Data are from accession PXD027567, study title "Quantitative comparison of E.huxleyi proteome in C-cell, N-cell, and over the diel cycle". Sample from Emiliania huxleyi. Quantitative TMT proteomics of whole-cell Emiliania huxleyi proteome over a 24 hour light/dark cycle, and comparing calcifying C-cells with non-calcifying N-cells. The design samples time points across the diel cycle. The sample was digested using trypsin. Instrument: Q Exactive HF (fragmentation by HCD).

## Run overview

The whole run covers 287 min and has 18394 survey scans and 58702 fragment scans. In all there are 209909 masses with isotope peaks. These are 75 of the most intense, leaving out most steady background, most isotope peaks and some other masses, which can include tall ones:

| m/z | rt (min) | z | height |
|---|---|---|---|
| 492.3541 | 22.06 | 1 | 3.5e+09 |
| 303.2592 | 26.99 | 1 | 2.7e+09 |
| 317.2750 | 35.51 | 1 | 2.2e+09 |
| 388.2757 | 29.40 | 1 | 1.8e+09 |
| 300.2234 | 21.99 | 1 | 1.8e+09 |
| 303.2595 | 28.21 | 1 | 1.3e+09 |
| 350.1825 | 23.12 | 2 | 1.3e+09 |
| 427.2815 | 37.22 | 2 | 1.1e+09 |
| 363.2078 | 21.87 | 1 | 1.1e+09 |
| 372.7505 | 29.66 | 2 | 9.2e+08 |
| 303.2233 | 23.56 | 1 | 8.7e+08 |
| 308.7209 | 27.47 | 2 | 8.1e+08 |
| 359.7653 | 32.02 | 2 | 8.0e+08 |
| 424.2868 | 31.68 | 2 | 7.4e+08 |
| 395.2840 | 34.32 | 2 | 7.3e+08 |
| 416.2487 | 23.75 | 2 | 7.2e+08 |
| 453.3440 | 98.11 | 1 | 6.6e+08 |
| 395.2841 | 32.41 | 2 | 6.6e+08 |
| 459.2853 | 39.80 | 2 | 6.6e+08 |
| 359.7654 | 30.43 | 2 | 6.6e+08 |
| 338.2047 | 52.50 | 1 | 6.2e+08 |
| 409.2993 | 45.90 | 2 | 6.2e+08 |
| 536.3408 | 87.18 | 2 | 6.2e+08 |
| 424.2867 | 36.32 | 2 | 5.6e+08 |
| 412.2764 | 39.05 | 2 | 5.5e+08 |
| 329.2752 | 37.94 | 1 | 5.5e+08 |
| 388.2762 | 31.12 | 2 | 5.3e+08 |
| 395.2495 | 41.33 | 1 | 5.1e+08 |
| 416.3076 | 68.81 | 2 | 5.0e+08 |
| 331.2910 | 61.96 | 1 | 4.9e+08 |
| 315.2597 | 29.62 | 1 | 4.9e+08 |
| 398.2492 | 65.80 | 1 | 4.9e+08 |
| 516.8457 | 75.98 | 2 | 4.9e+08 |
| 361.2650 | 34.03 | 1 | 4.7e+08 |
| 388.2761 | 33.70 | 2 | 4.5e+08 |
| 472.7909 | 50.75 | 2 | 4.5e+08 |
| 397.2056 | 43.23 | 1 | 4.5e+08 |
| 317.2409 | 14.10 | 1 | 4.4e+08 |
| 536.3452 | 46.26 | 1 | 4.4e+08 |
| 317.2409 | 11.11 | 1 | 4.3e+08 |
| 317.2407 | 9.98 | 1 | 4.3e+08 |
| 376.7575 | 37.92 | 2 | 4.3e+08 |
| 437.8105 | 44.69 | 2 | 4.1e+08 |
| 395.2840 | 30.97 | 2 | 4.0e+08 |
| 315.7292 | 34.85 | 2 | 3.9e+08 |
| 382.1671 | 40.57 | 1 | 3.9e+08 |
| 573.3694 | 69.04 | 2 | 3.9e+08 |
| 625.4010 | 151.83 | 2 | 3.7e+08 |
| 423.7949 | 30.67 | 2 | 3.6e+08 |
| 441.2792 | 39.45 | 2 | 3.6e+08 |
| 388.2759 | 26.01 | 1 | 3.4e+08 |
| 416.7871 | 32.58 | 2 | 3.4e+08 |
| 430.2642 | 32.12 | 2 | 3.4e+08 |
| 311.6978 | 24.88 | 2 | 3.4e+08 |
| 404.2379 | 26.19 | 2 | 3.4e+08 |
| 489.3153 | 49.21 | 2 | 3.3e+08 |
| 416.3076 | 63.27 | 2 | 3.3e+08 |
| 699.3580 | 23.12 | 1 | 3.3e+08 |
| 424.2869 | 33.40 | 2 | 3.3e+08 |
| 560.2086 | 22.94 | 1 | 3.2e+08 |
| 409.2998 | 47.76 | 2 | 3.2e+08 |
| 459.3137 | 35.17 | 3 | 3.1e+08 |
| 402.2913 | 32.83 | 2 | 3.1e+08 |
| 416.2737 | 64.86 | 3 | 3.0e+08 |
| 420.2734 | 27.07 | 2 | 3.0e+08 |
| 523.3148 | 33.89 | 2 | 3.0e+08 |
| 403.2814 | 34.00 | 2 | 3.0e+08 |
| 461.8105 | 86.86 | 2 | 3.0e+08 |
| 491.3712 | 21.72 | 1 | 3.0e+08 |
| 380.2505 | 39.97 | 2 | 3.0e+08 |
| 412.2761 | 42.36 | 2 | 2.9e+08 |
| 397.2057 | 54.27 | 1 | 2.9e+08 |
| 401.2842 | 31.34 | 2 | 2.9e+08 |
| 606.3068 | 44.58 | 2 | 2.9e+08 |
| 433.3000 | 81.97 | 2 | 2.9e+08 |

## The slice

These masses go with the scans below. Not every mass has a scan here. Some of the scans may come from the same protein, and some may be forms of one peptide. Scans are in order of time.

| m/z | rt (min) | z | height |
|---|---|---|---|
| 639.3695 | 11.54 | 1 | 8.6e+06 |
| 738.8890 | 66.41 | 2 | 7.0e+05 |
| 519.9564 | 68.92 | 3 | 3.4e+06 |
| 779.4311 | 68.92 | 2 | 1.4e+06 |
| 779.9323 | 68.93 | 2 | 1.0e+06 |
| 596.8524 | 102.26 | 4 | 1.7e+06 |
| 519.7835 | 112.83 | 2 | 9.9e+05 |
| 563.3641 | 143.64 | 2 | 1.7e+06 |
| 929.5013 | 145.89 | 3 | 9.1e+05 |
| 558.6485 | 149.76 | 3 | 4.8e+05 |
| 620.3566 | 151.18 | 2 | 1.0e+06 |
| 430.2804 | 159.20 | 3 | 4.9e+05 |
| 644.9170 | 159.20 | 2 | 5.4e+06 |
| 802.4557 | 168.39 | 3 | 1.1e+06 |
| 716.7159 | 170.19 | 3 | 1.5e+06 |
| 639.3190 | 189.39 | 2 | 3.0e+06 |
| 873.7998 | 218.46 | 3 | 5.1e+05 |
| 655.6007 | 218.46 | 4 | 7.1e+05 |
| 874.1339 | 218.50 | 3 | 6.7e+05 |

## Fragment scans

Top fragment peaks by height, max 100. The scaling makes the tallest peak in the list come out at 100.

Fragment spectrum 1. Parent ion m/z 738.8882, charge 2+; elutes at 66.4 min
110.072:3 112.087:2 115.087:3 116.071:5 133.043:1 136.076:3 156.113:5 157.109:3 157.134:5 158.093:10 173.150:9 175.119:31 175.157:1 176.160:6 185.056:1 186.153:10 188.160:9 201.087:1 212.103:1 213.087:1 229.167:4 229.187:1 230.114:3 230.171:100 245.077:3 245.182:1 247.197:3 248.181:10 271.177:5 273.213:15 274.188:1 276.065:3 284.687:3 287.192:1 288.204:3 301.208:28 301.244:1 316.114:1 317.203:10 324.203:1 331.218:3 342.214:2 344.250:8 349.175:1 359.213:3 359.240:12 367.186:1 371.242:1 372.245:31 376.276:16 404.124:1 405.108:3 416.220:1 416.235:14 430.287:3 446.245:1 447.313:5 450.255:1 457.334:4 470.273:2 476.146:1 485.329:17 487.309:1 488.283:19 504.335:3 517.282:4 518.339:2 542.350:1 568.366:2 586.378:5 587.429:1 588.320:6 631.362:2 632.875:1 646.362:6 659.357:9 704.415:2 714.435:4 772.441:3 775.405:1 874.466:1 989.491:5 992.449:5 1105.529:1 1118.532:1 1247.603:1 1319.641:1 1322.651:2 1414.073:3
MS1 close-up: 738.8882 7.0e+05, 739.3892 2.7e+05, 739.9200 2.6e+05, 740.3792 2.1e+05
Best match: (tmt)-AAITQC(cam)DEALR (prob. 0.99)
Labelled peaks: Imm-R-NH3 112.087 | Imm-C(cam) 133.043 | y1-H2O 157.109 | y1-NH3 158.093 | y1 175.119 | cleaved tag 230.171 | y2-NH3 271.177 | a1 273.213 | y2 288.204 | b1 301.208 | int(DEA) 316.114 | y3-NH3 342.214 | a2 344.250 | y3 359.240 | b2 372.245 | int(QC(cam)D) 404.124 | int(C(cam)DE) 405.108 | a3 457.334 | y4-H2O 470.273 | int(C(cam)DEA) 476.146 | b3 485.329 | y4 488.283 | b4-H2O 568.366 | b4 586.378 | b5 714.435 | b6 874.466 | b7 989.491 | y8 992.449 | y9 1105.529 | b8 1118.532

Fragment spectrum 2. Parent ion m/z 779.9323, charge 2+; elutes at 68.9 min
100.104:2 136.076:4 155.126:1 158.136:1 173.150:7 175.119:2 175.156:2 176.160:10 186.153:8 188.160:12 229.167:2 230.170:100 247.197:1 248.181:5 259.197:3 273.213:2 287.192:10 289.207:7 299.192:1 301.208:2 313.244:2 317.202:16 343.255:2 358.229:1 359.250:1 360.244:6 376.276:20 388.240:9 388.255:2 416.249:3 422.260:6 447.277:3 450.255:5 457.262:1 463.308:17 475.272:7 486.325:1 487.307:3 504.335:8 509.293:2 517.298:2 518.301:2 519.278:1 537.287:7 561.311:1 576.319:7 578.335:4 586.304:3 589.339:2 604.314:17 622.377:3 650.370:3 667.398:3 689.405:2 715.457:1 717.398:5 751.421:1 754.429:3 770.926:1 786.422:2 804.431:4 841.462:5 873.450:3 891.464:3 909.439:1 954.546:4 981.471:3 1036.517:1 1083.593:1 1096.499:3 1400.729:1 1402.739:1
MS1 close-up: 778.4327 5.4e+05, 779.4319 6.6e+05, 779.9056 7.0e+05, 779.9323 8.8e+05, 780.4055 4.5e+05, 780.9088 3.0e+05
Best match: (tmt)-SASELSSYQK(tmt) selected as M+1 (prob. 0.99)
Labelled peaks: Imm-Y 136.076 | cleaved tag 230.170 | a1 289.207 | b1 317.202 | y1-NH3 359.250 | a2 360.244 | y1 376.276 | b2 388.240 | a3 447.277 | b3-H2O 457.262 | b3 475.272 | y2-H2O 486.325 | y2-NH3 487.307 | y2 504.335 | a4 576.319 | b4-H2O 586.304 | b4 604.314 | y3-NH3 650.370 | y3 667.398 | a5 689.405 | b5 717.398 | y4 754.429 | b6-H2O 786.422 | b6 804.431 | y5 841.462 | b7-H2O 873.450 | b7 891.464 | y6 954.546 | b8-H2O 1036.517 | y7 1083.593

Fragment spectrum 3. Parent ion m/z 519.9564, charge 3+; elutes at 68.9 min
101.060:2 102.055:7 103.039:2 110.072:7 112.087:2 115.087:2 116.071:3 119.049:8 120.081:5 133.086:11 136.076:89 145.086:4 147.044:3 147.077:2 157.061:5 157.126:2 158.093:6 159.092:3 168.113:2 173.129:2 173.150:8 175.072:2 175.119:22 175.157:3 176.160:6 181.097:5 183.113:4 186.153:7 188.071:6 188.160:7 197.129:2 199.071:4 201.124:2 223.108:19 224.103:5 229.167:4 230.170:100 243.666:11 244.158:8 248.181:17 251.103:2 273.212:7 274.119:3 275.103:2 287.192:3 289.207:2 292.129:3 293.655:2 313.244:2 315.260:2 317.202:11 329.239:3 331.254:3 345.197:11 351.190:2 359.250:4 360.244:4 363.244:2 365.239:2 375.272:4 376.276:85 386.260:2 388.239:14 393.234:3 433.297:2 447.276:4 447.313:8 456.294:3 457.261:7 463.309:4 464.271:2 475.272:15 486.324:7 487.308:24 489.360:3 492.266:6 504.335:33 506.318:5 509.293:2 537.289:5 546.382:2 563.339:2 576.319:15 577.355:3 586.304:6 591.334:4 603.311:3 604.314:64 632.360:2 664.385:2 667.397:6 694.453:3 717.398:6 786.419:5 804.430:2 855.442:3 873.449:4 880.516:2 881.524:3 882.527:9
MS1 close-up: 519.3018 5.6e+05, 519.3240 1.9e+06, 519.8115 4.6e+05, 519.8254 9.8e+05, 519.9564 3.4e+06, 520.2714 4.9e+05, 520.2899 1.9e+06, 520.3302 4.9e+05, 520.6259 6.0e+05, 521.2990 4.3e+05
Best match: (tmt)-SASELSSYQK(tmt) (prob. 0.99)
Labelled peaks: Imm-E 102.055 | Imm-Y 136.076 | int(SS-CO) 147.077 | int(SS-H2O) 157.061 | int(LS-CO) 173.129 | int(SS) 175.072 | int(LS-H2O) 183.113 | int(LS) 201.124 | int(SY-CO) 223.108 | cleaved tag 230.170 | y2-NH3^2 244.158 | int(SY) 251.103 | a1 289.207 | int(YQ) 292.129 | b1 317.202 | y1-NH3 359.250 | a2 360.244 | y1 376.276 | b2 388.239 | a3 447.276 | b3-H2O 457.261 | b3 475.272 | y2-H2O 486.324 | y2-NH3 487.308 | y2 504.335 | a4 576.319 | b4-H2O 586.304 | b4 604.314 | y3 667.397 | b5 717.398 | b6-H2O 786.419 | b6 804.430 | b7-H2O 873.449

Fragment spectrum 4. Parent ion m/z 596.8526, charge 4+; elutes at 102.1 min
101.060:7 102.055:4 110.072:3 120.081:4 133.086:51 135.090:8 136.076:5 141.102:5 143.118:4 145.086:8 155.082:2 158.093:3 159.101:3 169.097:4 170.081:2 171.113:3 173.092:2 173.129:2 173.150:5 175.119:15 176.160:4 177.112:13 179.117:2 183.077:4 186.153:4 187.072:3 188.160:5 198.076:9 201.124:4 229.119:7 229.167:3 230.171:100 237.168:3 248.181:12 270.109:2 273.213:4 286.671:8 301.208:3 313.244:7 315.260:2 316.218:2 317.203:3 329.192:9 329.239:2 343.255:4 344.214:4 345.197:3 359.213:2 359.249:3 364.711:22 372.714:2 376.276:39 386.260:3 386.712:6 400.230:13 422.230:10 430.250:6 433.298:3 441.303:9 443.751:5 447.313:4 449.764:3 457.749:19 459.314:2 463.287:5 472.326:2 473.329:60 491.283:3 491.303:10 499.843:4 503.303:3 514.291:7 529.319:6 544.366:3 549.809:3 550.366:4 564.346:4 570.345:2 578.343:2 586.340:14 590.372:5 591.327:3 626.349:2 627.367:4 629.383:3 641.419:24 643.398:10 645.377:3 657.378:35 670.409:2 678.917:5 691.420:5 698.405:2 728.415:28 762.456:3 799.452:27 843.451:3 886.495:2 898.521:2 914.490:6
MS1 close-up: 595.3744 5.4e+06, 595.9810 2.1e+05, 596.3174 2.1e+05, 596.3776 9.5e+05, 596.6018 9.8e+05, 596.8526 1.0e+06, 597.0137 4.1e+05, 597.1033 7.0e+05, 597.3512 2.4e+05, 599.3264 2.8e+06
Best match: (tmt)-AEVGAAAVEAGETK(tmt)PAPK(tmt) selected as M+1 (prob. 0.99)
Labelled peaks: Imm-E 102.055 | cleaved tag 230.171 | y2^2 237.168 | a1 273.213 | b1 301.208 | y1-NH3 359.249 | y1 376.276 | b2 430.250 | y2 473.329 | y5^2 499.843 | b3 529.319 | y3 544.366 | y6^2 550.366 | b4 586.340 | a5 629.383 | y4 641.419 | y8^2 643.398 | int(GETK(tmt)) 645.377 | b5 657.378 | y9-NH3^2 670.409 | y9^2 678.917 | b6 728.415 | b7 799.452 | b8 898.521

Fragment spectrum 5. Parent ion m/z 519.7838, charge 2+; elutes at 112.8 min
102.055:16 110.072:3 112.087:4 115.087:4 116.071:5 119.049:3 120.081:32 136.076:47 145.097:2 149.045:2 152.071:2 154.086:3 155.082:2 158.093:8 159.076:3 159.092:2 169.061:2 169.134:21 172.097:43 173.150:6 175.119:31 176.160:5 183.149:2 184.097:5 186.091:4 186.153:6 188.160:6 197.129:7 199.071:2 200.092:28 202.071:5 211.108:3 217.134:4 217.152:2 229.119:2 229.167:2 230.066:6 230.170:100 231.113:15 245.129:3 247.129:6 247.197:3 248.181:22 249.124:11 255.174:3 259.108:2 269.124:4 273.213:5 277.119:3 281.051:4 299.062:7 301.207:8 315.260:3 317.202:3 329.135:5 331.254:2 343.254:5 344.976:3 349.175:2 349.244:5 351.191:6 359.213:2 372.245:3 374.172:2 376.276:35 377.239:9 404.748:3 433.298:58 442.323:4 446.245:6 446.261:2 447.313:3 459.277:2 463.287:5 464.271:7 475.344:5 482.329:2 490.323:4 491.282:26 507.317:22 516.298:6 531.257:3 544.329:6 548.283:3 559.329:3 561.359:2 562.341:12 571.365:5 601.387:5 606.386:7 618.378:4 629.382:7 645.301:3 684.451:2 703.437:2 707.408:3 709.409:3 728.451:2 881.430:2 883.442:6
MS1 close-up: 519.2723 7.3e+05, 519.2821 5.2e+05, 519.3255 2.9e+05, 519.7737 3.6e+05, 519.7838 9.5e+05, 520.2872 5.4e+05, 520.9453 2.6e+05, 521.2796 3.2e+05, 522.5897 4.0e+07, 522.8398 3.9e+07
Best match: unassigned

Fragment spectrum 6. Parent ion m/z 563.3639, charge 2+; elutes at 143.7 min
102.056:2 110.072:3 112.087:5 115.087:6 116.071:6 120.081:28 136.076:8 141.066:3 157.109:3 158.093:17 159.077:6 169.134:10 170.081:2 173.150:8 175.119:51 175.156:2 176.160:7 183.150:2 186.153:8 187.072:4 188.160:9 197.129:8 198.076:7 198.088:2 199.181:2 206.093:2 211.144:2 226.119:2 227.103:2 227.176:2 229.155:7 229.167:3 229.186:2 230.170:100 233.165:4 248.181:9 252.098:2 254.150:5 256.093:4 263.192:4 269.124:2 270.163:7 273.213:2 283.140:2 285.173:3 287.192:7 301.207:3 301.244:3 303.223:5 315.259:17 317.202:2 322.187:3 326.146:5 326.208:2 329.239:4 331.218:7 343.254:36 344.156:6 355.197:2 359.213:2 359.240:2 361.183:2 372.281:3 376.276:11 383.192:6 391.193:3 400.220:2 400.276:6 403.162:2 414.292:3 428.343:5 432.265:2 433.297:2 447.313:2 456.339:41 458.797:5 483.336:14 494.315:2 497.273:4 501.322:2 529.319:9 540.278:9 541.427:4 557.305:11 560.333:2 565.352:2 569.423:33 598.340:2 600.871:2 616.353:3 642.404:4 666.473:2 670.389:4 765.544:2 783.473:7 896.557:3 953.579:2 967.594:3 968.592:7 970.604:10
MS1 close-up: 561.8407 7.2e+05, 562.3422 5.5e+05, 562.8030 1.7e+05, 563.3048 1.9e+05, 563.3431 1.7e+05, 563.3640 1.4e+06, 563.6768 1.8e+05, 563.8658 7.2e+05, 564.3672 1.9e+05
Best match: (tmt)-LLLPVGER (prob. 0.90) / (tmt)-LLLVPGER (prob. 0.10)
Labelled peaks, taking the likeliest candidate: Imm-E 102.056 | Imm-R-NH3 112.087 | y1-H2O 157.109 | y1-NH3 158.093 | y1 175.119 | cleaved tag 230.170 | int(PVG) 254.150 | a1 315.259 | b1 343.254 | y3-NH3 344.156 | y3 361.183 | int(PVGE) 383.192 | a2 428.343 | b2 456.339 | y5-NH3 540.278 | a3 541.427 | y5 557.305 | b3 569.423 | b4 666.473 | y6 670.389 | b5 765.544 | y7 783.473

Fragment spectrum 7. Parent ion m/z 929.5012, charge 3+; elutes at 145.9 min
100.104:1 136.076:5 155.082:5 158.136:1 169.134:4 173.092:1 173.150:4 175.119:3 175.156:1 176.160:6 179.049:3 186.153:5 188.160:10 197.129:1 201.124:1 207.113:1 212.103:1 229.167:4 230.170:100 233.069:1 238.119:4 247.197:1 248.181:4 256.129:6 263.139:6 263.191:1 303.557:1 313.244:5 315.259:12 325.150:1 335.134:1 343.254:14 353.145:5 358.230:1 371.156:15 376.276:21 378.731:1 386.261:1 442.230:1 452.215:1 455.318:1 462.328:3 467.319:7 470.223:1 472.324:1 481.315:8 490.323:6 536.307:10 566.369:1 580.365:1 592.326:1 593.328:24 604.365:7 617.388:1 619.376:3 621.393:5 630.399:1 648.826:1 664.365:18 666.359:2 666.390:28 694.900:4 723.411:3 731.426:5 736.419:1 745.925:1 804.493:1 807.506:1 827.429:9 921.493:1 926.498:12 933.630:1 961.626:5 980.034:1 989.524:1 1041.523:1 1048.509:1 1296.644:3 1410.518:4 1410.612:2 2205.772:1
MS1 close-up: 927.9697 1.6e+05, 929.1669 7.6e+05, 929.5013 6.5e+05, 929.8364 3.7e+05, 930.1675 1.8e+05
Best match: (tmt)-LFNK(tmt)PTGDGTPGTDVYAGC(cam)K(tmt) selected as M+1 (prob. 0.99)
Labelled peaks: Imm-Y 136.076 | int(PG) 155.082 | cleaved tag 230.170 | int(PTG-H2O) 238.119 | int(PTG) 256.129 | int(VY) 263.139 | a1 315.259 | b1 343.254 | int(PTGD) 371.156 | y1 376.276 | int(K(tmt)P) 455.318 | a2 462.328 | int(PGTDV) 470.223 | b4^2 481.315 | b2 490.323 | y2 536.307 | b6^2 580.365 | y3 593.328 | b3 604.365 | int(FNK(tmt)) 619.376 | y10^2 648.826 | y4 664.365 | b8^2 666.390 | b9^2 694.900 | b10-H2O^2 736.419 | y5 827.429 | b14-H2O^2 921.493 | y6 926.498 | a4 933.630 | b4 961.626 | b15^2 980.034 | y7 1041.523 | y10 1296.644

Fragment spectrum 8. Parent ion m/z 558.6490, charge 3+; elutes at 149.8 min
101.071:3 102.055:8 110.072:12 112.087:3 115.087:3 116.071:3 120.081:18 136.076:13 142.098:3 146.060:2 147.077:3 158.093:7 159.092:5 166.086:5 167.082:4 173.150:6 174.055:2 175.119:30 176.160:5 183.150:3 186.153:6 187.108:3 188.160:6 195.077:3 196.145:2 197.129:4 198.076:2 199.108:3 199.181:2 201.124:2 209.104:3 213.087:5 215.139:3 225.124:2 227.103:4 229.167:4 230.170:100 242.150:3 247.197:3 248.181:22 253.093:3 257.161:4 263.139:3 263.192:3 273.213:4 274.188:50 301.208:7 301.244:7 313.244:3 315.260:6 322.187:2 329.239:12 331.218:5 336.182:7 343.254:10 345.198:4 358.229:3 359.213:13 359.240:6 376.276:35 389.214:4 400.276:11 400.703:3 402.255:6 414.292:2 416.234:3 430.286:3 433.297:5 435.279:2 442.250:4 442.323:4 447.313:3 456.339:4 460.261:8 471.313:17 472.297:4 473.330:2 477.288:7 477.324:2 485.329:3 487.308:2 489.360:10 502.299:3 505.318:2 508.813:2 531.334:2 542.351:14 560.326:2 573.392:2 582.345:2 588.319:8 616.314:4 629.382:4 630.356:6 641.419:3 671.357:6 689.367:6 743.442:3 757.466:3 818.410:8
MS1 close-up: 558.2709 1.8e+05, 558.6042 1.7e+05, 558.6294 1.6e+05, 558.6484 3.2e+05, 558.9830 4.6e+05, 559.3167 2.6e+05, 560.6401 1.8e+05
Best match: (tmt)-ETQTELLQLDVR (prob. 0.99)
Labelled peaks: Imm-Q 101.071 | Imm-E 102.055 | Imm-R-NH3 112.087 | y1-NH3 158.093 | y1 175.119 | cleaved tag 230.170 | y2-NH3 257.161 | y2 274.188 | a1 331.218 | b1 359.213 | y3 389.214 | b2-H2O 442.250 | b2 460.261 | y4 502.299 | a3 560.326 | b3 588.319 | y5 630.356 | b4-H2O 671.357 | b4 689.367 | y6 743.442 | b5 818.410

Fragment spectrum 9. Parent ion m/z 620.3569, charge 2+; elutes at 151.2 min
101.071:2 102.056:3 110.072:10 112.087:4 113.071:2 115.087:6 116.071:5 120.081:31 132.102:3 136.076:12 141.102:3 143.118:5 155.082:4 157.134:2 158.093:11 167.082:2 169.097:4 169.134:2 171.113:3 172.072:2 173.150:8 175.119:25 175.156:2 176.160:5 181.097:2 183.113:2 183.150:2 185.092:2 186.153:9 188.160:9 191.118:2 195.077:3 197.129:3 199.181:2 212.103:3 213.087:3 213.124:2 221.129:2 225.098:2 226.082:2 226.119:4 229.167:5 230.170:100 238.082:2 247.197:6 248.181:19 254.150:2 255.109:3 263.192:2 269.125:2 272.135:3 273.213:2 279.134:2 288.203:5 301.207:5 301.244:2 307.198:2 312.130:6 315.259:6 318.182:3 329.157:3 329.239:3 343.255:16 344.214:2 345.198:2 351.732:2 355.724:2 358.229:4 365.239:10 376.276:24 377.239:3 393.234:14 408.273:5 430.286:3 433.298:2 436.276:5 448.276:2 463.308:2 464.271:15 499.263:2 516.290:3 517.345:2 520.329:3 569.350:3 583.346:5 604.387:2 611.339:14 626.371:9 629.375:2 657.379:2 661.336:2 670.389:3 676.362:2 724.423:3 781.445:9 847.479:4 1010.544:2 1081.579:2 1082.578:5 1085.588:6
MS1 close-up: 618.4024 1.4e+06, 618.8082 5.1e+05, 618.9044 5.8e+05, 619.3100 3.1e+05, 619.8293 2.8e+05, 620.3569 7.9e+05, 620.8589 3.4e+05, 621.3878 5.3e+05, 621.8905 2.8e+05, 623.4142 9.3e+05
Best match: (tmt)-YAFLGLGNR (prob. 0.99)
Labelled peaks: Imm-R-NH3 112.087 | Imm-F 120.081 | Imm-Y 136.076 | y1-NH3 158.093 | y1 175.119 | cleaved tag 230.170 | y2-NH3 272.135 | int(FLG) 318.182 | y3-NH3 329.157 | a1 365.239 | b1 393.234 | a2 436.276 | b2 464.271 | y5-NH3 499.263 | y5 516.290 | a3 583.346 | b3 611.339 | y6 629.375 | b4 724.423 | b5 781.445 | y8 847.479

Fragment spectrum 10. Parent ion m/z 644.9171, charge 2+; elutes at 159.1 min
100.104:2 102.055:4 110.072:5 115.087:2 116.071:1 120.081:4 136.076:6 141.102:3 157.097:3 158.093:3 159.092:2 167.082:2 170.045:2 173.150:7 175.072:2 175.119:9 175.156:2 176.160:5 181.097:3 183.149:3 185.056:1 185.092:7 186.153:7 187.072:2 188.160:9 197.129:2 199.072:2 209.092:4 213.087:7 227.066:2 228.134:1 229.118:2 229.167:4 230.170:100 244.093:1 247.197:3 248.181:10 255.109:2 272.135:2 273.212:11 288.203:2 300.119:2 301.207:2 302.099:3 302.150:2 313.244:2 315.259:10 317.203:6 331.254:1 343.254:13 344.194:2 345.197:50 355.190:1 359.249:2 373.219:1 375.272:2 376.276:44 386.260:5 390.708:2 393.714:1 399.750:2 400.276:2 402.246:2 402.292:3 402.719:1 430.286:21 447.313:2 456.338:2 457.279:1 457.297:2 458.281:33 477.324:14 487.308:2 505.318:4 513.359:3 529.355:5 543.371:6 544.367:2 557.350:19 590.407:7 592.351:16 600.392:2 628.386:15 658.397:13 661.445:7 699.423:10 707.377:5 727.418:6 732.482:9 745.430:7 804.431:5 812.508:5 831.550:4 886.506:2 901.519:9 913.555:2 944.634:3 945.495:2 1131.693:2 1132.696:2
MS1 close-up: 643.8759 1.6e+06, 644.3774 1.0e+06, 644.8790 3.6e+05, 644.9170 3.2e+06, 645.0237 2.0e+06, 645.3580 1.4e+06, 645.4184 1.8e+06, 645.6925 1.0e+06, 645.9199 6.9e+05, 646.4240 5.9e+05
Best match: (tmt)-DLVAALTK(tmt) (prob. 0.99)
Labelled peaks: cleaved tag 230.170 | a1 317.203 | b1 345.197 | y1-NH3 359.249 | y1 376.276 | a2 430.286 | b2 458.281 | y2 477.324 | a3 529.355 | b3 557.350 | y3 590.407 | a4 600.392 | b4 628.386 | y4 661.445 | b5 699.423 | y5 732.482 | b6 812.508 | y6 831.550 | b7 913.555 | y7 944.634

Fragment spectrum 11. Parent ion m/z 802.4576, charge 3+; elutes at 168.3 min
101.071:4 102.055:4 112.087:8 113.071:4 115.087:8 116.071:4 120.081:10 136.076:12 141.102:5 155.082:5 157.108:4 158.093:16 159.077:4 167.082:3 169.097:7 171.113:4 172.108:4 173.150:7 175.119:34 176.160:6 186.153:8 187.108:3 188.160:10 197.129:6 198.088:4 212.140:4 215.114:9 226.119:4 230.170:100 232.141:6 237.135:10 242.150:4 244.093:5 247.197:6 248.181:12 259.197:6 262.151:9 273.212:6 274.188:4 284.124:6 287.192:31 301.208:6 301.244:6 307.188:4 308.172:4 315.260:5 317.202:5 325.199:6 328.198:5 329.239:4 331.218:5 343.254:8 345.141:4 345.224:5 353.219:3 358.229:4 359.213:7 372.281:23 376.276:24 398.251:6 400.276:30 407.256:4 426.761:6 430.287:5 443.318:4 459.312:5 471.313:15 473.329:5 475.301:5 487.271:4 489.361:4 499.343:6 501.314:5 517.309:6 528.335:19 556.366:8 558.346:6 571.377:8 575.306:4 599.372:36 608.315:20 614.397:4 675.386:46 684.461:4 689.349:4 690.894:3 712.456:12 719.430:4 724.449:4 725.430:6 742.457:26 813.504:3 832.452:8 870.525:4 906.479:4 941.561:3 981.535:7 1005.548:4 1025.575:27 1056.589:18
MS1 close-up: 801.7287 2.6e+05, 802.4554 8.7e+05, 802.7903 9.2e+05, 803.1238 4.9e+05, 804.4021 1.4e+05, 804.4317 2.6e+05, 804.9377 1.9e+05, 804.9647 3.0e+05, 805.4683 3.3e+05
Best match: (tmt)-GLAGALTGADAPRPADQLGVIGR (prob. 0.99)
Labelled peaks: Imm-Q 101.071 | Imm-R-NH3 112.087 | int(AP-CO) 141.102 | y1-H2O 157.108 | y1-NH3 158.093 | int(TG) 159.077 | int(AP) 169.097 | int(LG) 171.113 | y1 175.119 | y2-NH3 215.114 | cleaved tag 230.170 | y2 232.141 | int(QL) 242.150 | int(DQ) 244.093 | a1 259.197 | int(DAP) 284.124 | b1 287.192 | int(APR) 325.199 | y3-NH3 328.198 | int(TGAD) 345.141 | y3 345.224 | a2 372.281 | b2 400.276 | a3 443.318 | b3 471.313 | y5 501.314 | b4 528.335 | a5 571.377 | b5 599.372 | y6 614.397 | y13^2 675.386 | a6 684.461 | b13^2 690.894 | b6 712.456 | y7-NH3 725.430 | y7 742.457 | b7 813.504 | b16^2 832.452 | b8 870.525 | b9 941.561 | b19^2 981.535 | y10 1025.575 | b10 1056.589

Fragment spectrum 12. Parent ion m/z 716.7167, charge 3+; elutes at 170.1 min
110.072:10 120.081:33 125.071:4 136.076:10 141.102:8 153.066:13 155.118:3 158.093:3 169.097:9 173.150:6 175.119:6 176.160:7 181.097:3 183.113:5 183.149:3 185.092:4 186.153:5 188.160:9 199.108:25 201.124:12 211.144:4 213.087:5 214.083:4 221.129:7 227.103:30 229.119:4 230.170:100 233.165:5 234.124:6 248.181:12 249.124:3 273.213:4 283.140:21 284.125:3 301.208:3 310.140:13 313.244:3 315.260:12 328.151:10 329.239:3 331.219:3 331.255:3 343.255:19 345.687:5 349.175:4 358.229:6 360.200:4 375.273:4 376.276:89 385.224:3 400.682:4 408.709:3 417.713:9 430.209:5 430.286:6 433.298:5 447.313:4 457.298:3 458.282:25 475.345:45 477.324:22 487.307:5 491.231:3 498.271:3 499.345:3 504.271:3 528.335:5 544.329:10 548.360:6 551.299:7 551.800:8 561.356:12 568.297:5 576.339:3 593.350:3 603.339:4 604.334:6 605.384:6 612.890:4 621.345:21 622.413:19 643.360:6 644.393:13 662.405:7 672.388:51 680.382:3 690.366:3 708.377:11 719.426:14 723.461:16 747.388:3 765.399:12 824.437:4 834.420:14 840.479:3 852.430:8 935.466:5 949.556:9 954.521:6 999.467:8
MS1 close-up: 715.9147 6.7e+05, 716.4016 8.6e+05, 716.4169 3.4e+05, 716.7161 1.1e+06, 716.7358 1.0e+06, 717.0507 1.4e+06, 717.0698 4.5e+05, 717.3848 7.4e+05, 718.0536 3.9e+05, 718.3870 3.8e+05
Best match: (tmt)-IDYSGSM(ox)VTPETFVK(tmt) (prob. 0.99)
Labelled peaks: Imm-F 120.081 | Imm-Y 136.076 | cleaved tag 230.170 | int(TPE-H2O) 310.140 | a1 315.260 | int(TPE) 328.151 | b1 343.255 | y1 376.276 | a2 430.286 | b2 458.282 | y2 475.345 | a3 593.350 | b3-H2O 603.339 | y3-NH3 605.384 | b3 621.345 | y3 622.413 | a4 680.382 | b4-H2O 690.366 | b4 708.377 | y4 723.461 | b5-H2O 747.388 | b5 765.399 | a6 824.437 | b6-H2O 834.420 | b6 852.430 | b7-CH4SO 935.466 | y6 949.556 | b7 999.467
Probably mixed in: (tmt)-LSGGQPANFLDVGGGATK(tmt) (3+, m/z 716.40): y2 477.324 | b3 487.307 | b4 544.329 | y3 548.360 | y5 662.405 | b5 672.388 | y6 719.426 | b7 840.479 | b8 954.521

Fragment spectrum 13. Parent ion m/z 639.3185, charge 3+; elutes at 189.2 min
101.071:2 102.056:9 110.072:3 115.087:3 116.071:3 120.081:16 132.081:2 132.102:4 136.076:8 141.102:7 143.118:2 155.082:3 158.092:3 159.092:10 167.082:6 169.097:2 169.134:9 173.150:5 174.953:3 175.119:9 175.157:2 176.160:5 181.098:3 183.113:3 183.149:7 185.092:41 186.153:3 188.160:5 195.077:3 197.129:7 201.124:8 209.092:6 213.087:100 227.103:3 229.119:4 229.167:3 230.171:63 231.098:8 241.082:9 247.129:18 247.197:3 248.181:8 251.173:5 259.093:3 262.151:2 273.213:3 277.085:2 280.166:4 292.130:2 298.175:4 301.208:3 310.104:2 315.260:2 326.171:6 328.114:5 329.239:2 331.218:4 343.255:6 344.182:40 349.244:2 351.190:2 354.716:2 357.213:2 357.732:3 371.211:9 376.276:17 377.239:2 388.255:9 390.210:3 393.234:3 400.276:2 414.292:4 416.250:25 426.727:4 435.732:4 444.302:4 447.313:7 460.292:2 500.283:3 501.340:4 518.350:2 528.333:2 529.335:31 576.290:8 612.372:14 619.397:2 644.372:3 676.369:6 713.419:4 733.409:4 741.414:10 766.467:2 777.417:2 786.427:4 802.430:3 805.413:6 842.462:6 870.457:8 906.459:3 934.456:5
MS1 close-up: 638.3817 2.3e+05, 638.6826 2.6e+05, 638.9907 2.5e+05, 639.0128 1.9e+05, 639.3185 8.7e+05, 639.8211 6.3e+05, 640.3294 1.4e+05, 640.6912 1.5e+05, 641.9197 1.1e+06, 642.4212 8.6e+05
Best match: (tmt)-TLWGDPDDPIWQSR selected as M+1 (prob. 0.40)
Labelled peaks: Imm-Q 101.071 | y1-NH3 158.092 | Imm-W 159.092 | y1 175.119 | cleaved tag 230.171 | y2 262.151 | b1 331.218 | y3 390.210 | b2 444.302 | y4 576.290 | b3-H2O 612.372 | y6 786.427 | b5 802.430

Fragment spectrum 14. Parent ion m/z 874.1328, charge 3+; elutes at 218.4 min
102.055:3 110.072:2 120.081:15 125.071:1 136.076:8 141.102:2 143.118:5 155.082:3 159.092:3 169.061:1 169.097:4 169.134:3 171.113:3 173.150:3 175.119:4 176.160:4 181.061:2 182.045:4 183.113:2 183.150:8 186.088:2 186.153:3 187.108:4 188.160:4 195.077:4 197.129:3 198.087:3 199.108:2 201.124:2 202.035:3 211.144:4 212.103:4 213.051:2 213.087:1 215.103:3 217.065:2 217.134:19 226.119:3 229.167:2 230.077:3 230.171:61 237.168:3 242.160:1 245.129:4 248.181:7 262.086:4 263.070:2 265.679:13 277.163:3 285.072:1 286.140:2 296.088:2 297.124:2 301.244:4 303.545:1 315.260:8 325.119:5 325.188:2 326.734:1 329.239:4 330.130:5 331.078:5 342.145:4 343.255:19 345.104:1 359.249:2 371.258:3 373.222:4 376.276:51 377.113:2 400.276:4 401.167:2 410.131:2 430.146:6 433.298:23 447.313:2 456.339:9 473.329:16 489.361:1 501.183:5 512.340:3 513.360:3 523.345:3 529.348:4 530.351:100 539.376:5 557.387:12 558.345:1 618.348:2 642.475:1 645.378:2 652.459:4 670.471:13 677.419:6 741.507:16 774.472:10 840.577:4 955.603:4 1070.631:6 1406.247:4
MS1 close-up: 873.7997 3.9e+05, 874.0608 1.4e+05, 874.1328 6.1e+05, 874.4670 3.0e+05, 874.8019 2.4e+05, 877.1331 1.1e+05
Best match: (tmt)-IITLAVDDVANDDM(ox)NPFPGK(tmt) selected as M+1 (prob. 0.99)
Labelled peaks: Imm-F 120.081 | int(AV-CO) 143.118 | int(PG) 155.082 | int(AV) 171.113 | int(AN) 186.088 | int(VD-CO) 187.108 | int(NP) 212.103 | int(VD) 215.103 | int(PF-CO) 217.134 | int(ND) 230.077 | cleaved tag 230.171 | int(PF) 245.129 | int(M(ox)N) 262.086 | int(DM(ox)) 263.070 | y3^2 265.679 | int(AVD) 286.140 | a1 315.260 | int(VDD) 330.130 | b1 343.255 | int(NDD) 345.104 | y1-NH3 359.249 | y1 376.276 | int(DM(ox)N) 377.113 | int(AVDD) 401.167 | y2 433.298 | b2 456.339 | y3-H2O 512.340 | y3 530.351 | b3-H2O 539.376 | b3 557.387 | a4 642.475 | b4-H2O 652.459 | b4 670.471 | y4 677.419 | b5 741.507 | y5 774.472 | b6 840.577 | b7 955.603 | b8 1070.631

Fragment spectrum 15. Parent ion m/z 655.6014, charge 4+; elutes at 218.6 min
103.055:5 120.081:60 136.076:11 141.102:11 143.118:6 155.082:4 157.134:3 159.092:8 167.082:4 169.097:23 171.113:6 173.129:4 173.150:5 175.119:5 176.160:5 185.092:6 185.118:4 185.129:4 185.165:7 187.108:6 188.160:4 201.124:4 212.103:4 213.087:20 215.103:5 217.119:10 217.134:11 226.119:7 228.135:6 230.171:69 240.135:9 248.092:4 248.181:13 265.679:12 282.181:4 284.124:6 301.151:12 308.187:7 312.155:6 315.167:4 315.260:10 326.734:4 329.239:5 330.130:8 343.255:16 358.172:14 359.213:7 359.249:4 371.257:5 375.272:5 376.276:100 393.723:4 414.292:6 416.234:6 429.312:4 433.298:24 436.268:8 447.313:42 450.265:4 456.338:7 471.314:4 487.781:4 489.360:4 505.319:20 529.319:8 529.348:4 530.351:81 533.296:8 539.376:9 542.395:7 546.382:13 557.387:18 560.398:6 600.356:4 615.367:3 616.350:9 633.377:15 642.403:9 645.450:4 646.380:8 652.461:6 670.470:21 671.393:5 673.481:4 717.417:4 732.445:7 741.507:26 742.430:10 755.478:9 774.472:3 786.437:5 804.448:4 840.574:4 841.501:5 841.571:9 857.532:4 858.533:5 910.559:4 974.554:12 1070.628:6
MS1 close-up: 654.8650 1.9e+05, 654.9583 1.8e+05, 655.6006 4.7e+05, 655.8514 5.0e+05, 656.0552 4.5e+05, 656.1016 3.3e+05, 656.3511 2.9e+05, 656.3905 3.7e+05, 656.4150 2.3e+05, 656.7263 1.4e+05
Best match: (tmt)-IITLAVDDVANDDM(ox)NPFPGK(tmt) (prob. 0.99)
Labelled peaks: Imm-F 120.081 | cleaved tag 230.171 | y3^2 265.679 | a1 315.260 | int(VDD) 330.130 | b1 343.255 | y1-NH3 359.249 | y1 376.276 | y2 433.298 | b2 456.338 | y3 530.351 | b3-H2O 539.376 | b3 557.387 | b4-H2O 652.461 | b4 670.470 | b5 741.507 | y5 774.472 | b6 840.574 | b8 1070.628
Probably mixed in: (tmt)-LAGEAAVLAADPSALVLR (3+, m/z 656.06): y1 175.119 | b2 414.292 | b3 471.314 | b4 600.356 | b5 671.393 | b6 742.430 | y7 755.478 | b7 841.501

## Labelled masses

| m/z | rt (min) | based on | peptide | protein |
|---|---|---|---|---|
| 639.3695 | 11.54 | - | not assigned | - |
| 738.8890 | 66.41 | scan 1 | (tmt)-AAITQC(cam)DEALR | CCR4-NOT transcription complex subunit 10 (R1BXE6) |
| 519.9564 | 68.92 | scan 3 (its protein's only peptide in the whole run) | (tmt)-SASELSSYQK(tmt) | Proteasome alpha-type subunits domain-containing protein (R1BEA8) (rests on one peptide) |
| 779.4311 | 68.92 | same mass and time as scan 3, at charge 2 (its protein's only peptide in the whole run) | (tmt)-SASELSSYQK(tmt) | Proteasome alpha-type subunits domain-containing protein (R1BEA8) (rests on one peptide) |
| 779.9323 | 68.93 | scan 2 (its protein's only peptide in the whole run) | (tmt)-SASELSSYQK(tmt) selected as M+1 | Proteasome alpha-type subunits domain-containing protein (R1BEA8) (rests on one peptide) |
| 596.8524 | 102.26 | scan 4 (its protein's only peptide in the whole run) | (tmt)-AEVGAAAVEAGETK(tmt)PAPK(tmt) selected as M+1 | SNF2 N-terminal domain-containing protein (R1D3C3) (rests on one peptide) |
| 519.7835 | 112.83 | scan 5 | not assigned | - |
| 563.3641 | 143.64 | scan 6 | (tmt)-LLLPVGER | CCR4-NOT transcription complex subunit 10 (R1BXE6) |
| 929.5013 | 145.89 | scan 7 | (tmt)-LFNK(tmt)PTGDGTPGTDVYAGC(cam)K(tmt) selected as M+1 | legumain (A0A7S3X436) |
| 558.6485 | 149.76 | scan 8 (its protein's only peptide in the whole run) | (tmt)-ETQTELLQLDVR | Red chlorophyll catabolite reductase (A0A7S3S0R8) (rests on one peptide) |
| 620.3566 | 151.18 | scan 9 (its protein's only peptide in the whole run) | (tmt)-YAFLGLGNR | Plastocyanin-like domain-containing protein (R1FIY6) (rests on one peptide) |
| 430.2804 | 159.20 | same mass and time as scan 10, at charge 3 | (tmt)-DLVAALTK(tmt) | legumain (A0A7S3X436) |
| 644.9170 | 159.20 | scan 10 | (tmt)-DLVAALTK(tmt) | legumain (A0A7S3X436) |
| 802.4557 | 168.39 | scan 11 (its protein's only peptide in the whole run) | (tmt)-GLAGALTGADAPRPADQLGVIGR | SNF2 N-terminal domain-containing protein (R1D3C3) (rests on one peptide) |
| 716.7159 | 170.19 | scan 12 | (tmt)-IDYSGSM(ox)VTPETFVK(tmt) | legumain (A0A7S3X436) |
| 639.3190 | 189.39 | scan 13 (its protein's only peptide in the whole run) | (tmt)-TLWGDPDDPIWQSR selected as M+1 (only a guess) | Red chlorophyll catabolite reductase (A0A7S3S0R8), if the peptide is right (rests on one peptide) |
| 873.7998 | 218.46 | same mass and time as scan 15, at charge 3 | (tmt)-IITLAVDDVANDDM(ox)NPFPGK(tmt) | legumain (A0A7S3X436) |
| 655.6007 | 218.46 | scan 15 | (tmt)-IITLAVDDVANDDM(ox)NPFPGK(tmt) | legumain (A0A7S3X436) |
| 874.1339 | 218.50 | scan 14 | (tmt)-IITLAVDDVANDDM(ox)NPFPGK(tmt) selected as M+1 | legumain (A0A7S3X436) |

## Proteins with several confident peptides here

- Scans 1 and 6: 2 peptides of CCR4-NOT transcription complex subunit 10 (EMIHUDRAFT_461640, R1BXE6). These scans cover residues 410-417 and 454-464 of its 701 residues.
- Scans 4 and 11: 2 peptides of SNF2 N-terminal domain-containing protein (EMIHUDRAFT_113729, R1D3C3). These scans cover residues 40-62 and 121-138 of its 595 residues.
- Scans 7, 10, 12, 14 and 15: 4 peptides of legumain (EHUX00137_LOCUS43940, A0A7S3X436). These scans cover residues 70-124 and 171-178 of its 542 residues.